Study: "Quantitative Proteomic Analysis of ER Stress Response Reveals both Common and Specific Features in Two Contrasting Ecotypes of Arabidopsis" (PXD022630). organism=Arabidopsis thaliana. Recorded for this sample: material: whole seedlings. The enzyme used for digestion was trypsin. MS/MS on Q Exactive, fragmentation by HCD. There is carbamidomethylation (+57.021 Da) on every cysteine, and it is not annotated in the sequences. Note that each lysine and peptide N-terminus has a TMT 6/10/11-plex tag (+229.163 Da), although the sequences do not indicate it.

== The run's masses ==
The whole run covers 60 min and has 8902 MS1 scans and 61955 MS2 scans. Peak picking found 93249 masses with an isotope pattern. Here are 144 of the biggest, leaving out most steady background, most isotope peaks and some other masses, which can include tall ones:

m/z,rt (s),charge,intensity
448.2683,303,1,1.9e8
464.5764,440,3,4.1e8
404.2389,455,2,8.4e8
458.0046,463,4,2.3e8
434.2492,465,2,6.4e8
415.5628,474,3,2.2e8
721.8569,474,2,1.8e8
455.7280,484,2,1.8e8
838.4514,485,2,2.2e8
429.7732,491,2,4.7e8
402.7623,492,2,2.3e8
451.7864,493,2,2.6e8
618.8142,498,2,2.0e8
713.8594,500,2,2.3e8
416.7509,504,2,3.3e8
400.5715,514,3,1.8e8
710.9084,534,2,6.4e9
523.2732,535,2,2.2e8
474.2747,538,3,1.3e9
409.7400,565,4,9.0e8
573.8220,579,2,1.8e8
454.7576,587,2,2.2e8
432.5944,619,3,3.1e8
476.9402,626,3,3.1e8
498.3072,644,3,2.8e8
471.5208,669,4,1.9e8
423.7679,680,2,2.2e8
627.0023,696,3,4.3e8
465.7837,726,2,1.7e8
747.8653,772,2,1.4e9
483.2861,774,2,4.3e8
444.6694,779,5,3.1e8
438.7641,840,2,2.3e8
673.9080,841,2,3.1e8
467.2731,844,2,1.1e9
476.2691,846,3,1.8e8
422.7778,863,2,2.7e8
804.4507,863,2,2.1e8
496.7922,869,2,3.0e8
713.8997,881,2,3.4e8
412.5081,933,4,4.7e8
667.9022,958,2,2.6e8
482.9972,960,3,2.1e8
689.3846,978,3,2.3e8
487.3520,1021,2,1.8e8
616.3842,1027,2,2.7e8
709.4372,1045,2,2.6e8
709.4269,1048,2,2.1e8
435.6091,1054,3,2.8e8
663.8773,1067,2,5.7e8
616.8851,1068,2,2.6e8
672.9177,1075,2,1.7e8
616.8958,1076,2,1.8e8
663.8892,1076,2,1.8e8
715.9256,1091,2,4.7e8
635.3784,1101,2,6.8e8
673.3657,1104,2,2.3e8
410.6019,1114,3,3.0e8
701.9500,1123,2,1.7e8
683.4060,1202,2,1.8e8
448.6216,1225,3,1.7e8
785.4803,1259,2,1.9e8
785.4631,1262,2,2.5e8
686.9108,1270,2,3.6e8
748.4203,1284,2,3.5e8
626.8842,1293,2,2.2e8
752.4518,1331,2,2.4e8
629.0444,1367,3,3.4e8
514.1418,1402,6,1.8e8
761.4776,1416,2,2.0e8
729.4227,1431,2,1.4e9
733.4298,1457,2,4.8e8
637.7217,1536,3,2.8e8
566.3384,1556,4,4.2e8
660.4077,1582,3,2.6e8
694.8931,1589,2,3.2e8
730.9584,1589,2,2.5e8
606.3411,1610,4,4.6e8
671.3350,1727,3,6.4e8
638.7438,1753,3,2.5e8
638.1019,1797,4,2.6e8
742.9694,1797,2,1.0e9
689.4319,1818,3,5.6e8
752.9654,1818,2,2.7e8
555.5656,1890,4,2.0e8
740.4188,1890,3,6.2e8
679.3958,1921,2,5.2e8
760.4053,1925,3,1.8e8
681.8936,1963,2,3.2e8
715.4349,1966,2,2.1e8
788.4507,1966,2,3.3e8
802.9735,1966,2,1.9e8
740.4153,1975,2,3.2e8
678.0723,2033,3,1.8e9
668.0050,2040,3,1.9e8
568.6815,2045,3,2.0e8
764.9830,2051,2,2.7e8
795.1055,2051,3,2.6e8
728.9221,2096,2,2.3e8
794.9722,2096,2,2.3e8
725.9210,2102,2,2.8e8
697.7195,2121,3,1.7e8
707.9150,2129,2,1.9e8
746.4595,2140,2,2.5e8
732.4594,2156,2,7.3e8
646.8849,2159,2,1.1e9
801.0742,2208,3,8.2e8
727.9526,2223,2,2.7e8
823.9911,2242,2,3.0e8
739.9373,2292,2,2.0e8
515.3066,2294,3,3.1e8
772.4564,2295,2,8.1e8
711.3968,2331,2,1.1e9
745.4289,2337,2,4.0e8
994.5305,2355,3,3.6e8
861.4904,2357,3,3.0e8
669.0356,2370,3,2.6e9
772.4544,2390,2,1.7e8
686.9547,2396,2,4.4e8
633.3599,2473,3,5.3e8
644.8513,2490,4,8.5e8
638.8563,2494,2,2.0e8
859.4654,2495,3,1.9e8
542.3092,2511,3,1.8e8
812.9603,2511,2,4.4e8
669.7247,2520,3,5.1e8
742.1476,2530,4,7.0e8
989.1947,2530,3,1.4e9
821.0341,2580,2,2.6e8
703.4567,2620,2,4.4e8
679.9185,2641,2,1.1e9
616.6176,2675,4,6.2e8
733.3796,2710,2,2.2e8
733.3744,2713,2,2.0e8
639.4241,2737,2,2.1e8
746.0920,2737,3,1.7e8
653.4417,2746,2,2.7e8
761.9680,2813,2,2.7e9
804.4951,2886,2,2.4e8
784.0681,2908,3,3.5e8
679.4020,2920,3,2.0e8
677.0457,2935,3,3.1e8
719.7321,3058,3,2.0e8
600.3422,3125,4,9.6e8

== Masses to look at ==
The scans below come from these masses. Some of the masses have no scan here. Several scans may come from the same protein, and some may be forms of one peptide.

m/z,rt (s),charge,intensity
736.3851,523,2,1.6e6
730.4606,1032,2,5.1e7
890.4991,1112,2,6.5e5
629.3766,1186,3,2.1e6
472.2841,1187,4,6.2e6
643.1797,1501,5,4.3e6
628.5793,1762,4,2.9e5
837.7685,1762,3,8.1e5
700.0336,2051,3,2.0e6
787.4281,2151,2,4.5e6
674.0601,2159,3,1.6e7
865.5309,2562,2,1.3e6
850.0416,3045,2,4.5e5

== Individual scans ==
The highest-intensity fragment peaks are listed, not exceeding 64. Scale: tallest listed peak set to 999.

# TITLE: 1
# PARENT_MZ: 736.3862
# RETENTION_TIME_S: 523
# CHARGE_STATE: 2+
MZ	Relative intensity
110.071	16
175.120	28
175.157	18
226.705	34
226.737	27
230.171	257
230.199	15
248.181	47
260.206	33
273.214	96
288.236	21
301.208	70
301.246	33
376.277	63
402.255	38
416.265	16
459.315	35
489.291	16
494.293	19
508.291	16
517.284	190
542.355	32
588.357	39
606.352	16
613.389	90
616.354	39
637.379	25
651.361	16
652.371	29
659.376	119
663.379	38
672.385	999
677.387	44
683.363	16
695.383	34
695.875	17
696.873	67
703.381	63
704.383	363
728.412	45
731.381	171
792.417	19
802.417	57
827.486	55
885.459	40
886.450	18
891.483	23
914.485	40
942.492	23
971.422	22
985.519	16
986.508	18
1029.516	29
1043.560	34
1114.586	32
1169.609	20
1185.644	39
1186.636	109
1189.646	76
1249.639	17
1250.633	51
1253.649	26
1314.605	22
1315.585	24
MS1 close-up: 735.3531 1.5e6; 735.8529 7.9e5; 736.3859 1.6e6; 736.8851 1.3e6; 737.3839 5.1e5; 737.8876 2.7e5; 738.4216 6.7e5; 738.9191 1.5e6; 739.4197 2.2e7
Proposed peptide: ATDVDAM[+15.9949]M[+15.9949]K (near certain)
From: 3-oxoacyl-[acyl-carrier-protein] reductase, chloroplastic (At1g24360, P33207)
Annotated peaks:
376.28 → y1
301.21 → b1
402.26 → b2
517.28 → b3
616.35 → b4
731.38 → b5
802.42 → b6
459.32 → y2-64
606.35 → y3-64
677.39 → y4-64
792.42 → y5-64
891.48 → y6-64
885.46 → b7-64
273.21 → a1
489.29 → a3
588.36 → a4
703.38 → a5
704.38 → precursor-64^2
230.17 → cleaved tag
886.45 → b7-64+i

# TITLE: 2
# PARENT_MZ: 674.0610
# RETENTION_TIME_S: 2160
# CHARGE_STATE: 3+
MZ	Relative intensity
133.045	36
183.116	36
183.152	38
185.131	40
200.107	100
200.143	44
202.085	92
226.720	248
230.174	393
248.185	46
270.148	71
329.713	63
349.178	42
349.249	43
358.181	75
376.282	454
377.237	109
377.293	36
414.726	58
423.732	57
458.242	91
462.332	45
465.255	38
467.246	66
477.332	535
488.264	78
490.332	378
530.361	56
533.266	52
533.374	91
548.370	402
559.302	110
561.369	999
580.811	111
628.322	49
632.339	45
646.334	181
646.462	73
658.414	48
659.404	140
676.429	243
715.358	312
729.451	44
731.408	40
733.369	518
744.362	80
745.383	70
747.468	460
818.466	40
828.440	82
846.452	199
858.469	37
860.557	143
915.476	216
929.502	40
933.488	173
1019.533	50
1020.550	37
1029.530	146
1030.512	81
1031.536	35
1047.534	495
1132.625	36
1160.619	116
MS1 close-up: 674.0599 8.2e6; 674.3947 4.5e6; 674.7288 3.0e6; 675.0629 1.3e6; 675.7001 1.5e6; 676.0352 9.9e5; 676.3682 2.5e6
Proposed peptide: EEASSISNIIAQATK (near certain)
From: AP-1 complex subunit sigma-1 (AAP19-1, Q8LEZ8)
Annotated peaks:
376.28 → y1
477.33 → y2
548.37 → y3
676.43 → y4
747.47 → y5
860.56 → y6
488.26 → b2
559.30 → b3
646.33 → b4
733.37 → b5
846.45 → b6
933.49 → b7
1047.53 → b8
1160.62 → b9
530.36 → y3-18
658.41 → y4-18
659.40 → y4-17
329.71 → y4-18^2
729.45 → y5-18
628.32 → b4-18
715.36 → b5-18
828.44 → b6-18
915.48 → b7-18
1029.53 → b8-18
1030.51 → b8-17
818.47 → a6
1019.53 → a8
1132.63 → a9
185.13 → internal-IA
200.11 → internal-AQ
202.09 → internal-SN
230.17 → cleaved tag
1020.55 → a8+i

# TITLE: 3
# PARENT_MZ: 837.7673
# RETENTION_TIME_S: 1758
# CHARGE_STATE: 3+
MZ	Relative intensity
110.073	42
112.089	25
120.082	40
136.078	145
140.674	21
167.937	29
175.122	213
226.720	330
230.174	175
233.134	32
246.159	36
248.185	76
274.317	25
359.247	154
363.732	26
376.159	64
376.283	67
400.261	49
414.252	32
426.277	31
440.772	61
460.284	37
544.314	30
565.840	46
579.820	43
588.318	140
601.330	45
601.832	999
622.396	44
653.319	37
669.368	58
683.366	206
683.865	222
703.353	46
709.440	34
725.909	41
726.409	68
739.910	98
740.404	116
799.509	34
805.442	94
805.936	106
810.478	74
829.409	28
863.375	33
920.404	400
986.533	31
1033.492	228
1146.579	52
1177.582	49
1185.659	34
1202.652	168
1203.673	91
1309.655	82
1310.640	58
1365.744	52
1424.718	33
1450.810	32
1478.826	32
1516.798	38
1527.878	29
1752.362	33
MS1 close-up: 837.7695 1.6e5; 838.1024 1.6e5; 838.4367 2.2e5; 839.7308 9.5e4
Proposed peptide: GRPVSTPYDYLIGCDNDLAR (near certain)
From: Peptidyl serine alpha-galactosyltransferase (SERGT1, Q8VYF9)
Annotated peaks:
175.12 → y1
246.16 → y2
359.25 → y3
588.32 → y5
703.35 → y6
863.38 → y7
920.40 → y8
1033.49 → y9
1146.58 → y10
1309.66 → y11
363.73 → b5^2
414.25 → b6^2
544.31 → b8^2
1202.65 → b9
601.83 → b9^2
1365.74 → b10
683.37 → b10^2
1478.83 → b11
739.91 → b11^2
426.28 → b2-17
622.40 → b4-17
709.44 → b5-17
810.48 → b6-17
1450.81 → a11
376.16 → internal-PYD
112.09 → immonium R-17
136.08 → immonium Y
230.17 → cleaved tag
683.87 → b10^2+i
740.40 → b11^2+i
1203.67 → b9+i
1310.64 → y11+i

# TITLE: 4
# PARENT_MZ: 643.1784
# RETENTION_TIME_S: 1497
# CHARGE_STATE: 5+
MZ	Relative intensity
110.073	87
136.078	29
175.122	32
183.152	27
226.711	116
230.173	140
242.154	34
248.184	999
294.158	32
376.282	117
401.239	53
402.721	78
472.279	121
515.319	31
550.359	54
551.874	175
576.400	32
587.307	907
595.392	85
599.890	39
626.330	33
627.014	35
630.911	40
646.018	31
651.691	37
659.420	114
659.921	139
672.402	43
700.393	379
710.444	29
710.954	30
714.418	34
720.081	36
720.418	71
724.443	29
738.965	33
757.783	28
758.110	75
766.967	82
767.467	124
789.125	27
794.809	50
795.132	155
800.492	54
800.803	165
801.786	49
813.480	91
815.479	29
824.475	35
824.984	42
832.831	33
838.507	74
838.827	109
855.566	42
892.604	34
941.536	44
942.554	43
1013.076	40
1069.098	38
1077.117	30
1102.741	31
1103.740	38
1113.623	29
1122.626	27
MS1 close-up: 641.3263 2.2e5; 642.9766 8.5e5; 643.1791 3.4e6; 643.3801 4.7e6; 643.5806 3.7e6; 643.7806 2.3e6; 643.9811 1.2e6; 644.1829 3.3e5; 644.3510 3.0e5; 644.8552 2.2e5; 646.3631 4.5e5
Proposed peptide: unknown

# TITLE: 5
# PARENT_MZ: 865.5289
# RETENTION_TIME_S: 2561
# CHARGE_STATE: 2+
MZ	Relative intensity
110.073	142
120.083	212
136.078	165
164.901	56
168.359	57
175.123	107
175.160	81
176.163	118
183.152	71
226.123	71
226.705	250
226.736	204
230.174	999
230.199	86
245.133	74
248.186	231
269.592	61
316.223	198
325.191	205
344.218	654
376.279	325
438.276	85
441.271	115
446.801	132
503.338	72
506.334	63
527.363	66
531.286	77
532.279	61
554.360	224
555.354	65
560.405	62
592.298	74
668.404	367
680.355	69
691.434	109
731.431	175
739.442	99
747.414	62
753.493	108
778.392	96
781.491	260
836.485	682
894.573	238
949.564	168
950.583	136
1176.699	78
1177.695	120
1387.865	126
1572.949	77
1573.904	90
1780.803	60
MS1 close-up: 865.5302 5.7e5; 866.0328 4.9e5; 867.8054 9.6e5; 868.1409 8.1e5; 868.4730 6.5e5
Proposed peptide: NPLNILPSFEK (near certain)
From: Branched-chain-amino-acid aminotransferase-like protein 1 (At3g05190, Q8W0Z7) (or a close relative)
Annotated peaks:
376.28 → y1
739.44 → y4
836.49 → y5
949.56 → y6
1176.70 → y8
344.22 → b1
441.27 → b2
554.36 → b3
668.40 → b4
781.49 → b5
894.57 → b6
316.22 → a1
753.49 → a5
325.19 → internal-PLN
438.28 → internal-PLNI
120.08 → immonium F
230.17 → cleaved tag
555.35 → b3+i
950.58 → y6+i

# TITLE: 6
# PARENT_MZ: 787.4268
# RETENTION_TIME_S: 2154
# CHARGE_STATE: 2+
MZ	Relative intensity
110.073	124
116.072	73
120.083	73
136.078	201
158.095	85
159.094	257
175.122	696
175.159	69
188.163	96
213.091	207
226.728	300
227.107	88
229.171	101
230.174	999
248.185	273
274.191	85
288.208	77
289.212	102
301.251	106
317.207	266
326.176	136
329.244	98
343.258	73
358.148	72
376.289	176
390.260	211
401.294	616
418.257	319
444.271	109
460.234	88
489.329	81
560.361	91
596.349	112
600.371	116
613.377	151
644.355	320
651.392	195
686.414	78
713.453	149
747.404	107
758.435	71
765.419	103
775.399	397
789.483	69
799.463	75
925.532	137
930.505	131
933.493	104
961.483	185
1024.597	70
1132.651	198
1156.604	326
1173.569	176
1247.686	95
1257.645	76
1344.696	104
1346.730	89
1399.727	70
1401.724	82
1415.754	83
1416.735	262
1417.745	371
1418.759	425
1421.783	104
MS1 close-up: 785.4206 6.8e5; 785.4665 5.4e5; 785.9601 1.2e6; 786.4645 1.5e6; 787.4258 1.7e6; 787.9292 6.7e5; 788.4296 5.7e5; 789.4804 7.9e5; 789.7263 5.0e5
Proposed peptide: STPEMWPDLIR (near certain)
From: Beta-galactosidase 1 (BGAL1, Q9SCW1)
Annotated peaks:
175.12 → y1
288.21 → y2
401.29 → y3
613.38 → y5
799.46 → y6
930.51 → y7
1156.60 → y9
1257.65 → y10
317.21 → b1
418.26 → b2
644.36 → b4
775.40 → b5
961.48 → b6
1173.57 → b8
1399.73 → b10
158.10 → y1-17
596.35 → y5-17
289.21 → a1
390.26 → a2
747.40 → a5
933.49 → a6
213.09 → internal-PD
227.11 → internal-PE
326.18 → internal-PDL
358.15 → internal-PEM
159.09 → immonium W
230.17 → cleaved tag

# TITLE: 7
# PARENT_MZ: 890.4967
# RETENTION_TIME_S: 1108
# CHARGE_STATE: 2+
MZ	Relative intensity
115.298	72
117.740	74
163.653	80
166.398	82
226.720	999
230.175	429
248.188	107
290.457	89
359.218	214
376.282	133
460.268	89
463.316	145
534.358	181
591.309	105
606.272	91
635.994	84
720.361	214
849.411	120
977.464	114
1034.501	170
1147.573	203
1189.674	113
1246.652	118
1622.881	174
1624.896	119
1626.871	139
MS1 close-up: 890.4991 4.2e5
Proposed peptide: ETMEEQGLVASK (near certain)
From: Uncharacterized protein At4g13200, chloroplastic (At4g13200, Q8LDV3)
Annotated peaks:
376.28 → y1
463.32 → y2
534.36 → y3
1189.67 → y9
359.22 → b1
460.27 → b2
591.31 → b3
720.36 → b4
849.41 → b5
977.46 → b6
1034.50 → b7
1147.57 → b8
1246.65 → b9
230.18 → cleaved tag

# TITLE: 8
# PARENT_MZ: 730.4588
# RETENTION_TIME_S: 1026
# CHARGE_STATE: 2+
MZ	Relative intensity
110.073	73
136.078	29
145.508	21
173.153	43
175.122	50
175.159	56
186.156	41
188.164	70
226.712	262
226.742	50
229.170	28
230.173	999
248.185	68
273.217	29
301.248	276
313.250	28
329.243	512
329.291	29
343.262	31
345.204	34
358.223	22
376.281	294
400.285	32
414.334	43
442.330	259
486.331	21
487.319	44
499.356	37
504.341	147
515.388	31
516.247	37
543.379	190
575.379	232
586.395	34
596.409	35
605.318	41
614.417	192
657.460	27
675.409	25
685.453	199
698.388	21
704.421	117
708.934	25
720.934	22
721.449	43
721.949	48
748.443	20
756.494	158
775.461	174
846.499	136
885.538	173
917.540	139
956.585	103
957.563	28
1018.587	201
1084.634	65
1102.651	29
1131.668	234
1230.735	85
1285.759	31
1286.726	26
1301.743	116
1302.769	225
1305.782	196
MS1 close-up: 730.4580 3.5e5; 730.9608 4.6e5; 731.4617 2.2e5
Proposed peptide: VITAAAEAQK (near certain)
From: Pectinesterase/pectinesterase inhibitor 3 (PME3, O49006)
Annotated peaks:
376.28 → y1
504.34 → y2
575.38 → y3
704.42 → y4
775.46 → y5
846.50 → y6
917.54 → y7
1018.59 → y8
1131.67 → y9
329.24 → b1
442.33 → b2
543.38 → b3
614.42 → b4
685.45 → b5
756.49 → b6
885.54 → b7
1084.63 → b9
486.33 → y2-18
487.32 → y2-17
596.41 → b4-18
301.25 → a1
414.33 → a2
515.39 → a3
657.46 → a5
721.45 → precursor-18^2
721.95 → precursor-17^2
230.17 → cleaved tag

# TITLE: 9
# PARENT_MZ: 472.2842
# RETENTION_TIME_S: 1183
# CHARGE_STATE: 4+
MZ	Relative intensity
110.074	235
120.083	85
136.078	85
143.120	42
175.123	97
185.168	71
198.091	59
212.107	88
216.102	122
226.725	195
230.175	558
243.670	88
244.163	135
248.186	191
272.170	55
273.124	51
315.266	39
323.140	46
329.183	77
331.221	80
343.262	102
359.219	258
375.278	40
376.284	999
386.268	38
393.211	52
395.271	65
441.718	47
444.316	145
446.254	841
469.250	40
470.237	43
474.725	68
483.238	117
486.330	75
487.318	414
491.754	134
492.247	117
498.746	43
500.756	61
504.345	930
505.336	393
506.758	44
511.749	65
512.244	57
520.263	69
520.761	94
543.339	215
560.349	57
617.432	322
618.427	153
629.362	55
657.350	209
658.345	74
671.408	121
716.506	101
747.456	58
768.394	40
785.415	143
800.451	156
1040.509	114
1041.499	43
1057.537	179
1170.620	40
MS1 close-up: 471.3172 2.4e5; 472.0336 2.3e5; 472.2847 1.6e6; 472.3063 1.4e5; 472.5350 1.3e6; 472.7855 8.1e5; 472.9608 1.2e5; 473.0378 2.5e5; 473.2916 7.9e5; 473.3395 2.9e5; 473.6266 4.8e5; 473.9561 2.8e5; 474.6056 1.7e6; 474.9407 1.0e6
Proposed peptide: TDPNQNTGIVIQK (near certain)
From: Pectinesterase/pectinesterase inhibitor 3 (PME3, O49006)
Annotated peaks:
376.28 → y1
504.35 → y2
617.43 → y3
716.51 → y4
331.22 → b1
446.25 → b2
657.35 → b4
785.42 → b5
1057.54 → b8
1170.62 → b9
486.33 → y2-18
487.32 → y2-17
244.16 → y2-17^2
768.39 → b5-17
1040.51 → b8-17
629.36 → a4
198.09 → internal-NT-18
212.11 → internal-PN
216.10 → internal-NT
272.17 → internal-TGI
273.12 → internal-NTG
230.18 → cleaved tag
618.43 → y3+i
658.35 → b4+i
1041.50 → b8-17+i

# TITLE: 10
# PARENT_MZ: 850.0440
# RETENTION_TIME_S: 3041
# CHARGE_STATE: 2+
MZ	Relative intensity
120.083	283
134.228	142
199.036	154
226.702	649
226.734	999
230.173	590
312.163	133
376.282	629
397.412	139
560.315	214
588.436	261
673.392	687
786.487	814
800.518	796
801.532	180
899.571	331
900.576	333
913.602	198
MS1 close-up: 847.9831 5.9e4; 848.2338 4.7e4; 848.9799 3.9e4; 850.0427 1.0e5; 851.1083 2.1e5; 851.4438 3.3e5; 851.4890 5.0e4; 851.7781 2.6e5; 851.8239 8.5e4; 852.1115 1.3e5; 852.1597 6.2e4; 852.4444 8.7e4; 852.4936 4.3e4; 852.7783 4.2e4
Proposed peptide: GCLLLLPDVLK (near certain)
From: Gamma-tubulin complex component 2 (GCP2, Q9C5H9)
Annotated peaks:
376.28 → y1
588.44 → y3
800.52 → y5
913.60 → y6
560.32 → b3
786.49 → b5
899.57 → b6
312.16 → internal-PDV
230.17 → cleaved tag
801.53 → y5+i
900.58 → b6+i

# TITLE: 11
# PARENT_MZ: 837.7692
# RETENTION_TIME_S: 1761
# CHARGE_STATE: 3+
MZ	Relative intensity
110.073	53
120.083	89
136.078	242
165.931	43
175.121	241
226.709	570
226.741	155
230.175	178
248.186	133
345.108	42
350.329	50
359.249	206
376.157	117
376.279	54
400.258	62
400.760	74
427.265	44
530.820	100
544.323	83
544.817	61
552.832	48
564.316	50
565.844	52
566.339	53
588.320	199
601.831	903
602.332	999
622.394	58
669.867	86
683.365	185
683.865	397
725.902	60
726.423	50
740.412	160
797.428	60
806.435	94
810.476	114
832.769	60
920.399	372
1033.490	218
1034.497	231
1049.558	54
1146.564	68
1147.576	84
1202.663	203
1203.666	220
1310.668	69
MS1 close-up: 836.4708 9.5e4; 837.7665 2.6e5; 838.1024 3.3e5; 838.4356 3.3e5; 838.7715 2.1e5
Same precursor as scan 3 and at about the same time. The peaks in common include that scan's b9^2, b10^2, y1, y3, y5, y8, y9 and y10.
Proposed peptide: GRPVSTPYDYLIGCDNDLAR (very likely)
From: Peptidyl serine alpha-galactosyltransferase (SERGT1, Q8VYF9)
Annotated peaks:
175.12 → y1
359.25 → y3
588.32 → y5
920.40 → y8
1033.49 → y9
1146.56 → y10
544.32 → b8^2
1202.66 → b9
601.83 → b9^2
683.37 → b10^2
622.39 → b4-17
810.48 → b6-17
345.11 → internal-DND
376.16 → internal-PYD
136.08 → immonium Y
230.18 → cleaved tag
544.82 → b8^2+i
602.33 → b9^2+i
1034.50 → y9+i
1147.58 → y10+i
1203.67 → b9+i

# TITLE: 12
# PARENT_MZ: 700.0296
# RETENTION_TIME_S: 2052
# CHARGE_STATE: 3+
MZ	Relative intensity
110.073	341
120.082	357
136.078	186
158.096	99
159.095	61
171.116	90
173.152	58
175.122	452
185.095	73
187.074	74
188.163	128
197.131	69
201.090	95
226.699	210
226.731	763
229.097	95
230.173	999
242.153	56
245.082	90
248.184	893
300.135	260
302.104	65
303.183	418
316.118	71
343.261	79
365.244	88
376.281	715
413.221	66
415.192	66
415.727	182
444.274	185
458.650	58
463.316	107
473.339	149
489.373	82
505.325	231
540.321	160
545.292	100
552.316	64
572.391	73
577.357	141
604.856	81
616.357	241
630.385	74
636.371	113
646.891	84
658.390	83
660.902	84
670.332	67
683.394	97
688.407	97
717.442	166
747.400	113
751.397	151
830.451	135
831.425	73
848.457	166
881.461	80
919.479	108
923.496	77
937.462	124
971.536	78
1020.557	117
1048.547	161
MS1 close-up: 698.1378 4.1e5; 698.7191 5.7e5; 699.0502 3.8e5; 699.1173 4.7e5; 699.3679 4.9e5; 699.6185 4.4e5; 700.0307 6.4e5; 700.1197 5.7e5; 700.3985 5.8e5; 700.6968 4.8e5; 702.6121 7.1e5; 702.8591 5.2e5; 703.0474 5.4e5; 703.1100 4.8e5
Proposed peptide: IASDMTAELGEDMEK (near certain)
From: 3-oxoacyl-[acyl-carrier-protein] reductase, chloroplastic (At1g24360, P33207)
Annotated peaks:
376.28 → y1
505.33 → y2
636.37 → y3
751.40 → y4
937.46 → y6
343.26 → b1
616.36 → b4
747.40 → b5
848.46 → b6
919.48 → b7
1048.55 → b8
830.45 → b6-18
473.34 → a3
302.10 → internal-GED
415.19 → internal-LGED
230.17 → cleaved tag

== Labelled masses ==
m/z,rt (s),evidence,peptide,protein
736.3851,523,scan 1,ATDVDAM[+15.9949]M[+15.9949]K,At1g24360
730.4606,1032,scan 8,VITAAAEAQK,PME3
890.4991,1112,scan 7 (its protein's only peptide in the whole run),ETMEEQGLVASK,At4g13200 (rests on one peptide)
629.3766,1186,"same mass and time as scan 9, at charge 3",TDPNQNTGIVIQK,PME3
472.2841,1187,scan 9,TDPNQNTGIVIQK,PME3
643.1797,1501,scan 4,not assigned,-
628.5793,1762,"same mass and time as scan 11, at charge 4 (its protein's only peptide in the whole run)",GRPVSTPYDYLIGCDNDLAR,SERGT1 (rests on one peptide)
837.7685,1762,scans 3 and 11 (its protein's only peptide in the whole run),GRPVSTPYDYLIGCDNDLAR,SERGT1 (rests on one peptide)
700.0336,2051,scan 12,IASDMTAELGEDMEK,At1g24360
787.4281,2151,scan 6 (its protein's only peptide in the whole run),STPEMWPDLIR,BGAL1 (rests on one peptide)
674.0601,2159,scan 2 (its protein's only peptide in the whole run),EEASSISNIIAQATK,AAP19-1 (rests on one peptide)
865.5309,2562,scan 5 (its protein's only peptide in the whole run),NPLNILPSFEK,At3g05190 (or a close relative) (rests on one peptide)
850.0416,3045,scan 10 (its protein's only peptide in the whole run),GCLLLLPDVLK,GCP2 (rests on one peptide)

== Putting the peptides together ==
- Scans 1 and 12: 2 peptides of 3-oxoacyl-[acyl-carrier-protein] reductase, chloroplastic (At1g24360, P33207). These scans cover residues 138-146 and 259-273 of its 319 residues.
- Scans 8 and 9: 2 peptides of Pectinesterase/pectinesterase inhibitor 3 (PME3, O49006). These scans cover residues 464-476 and 559-568 of its 592 residues.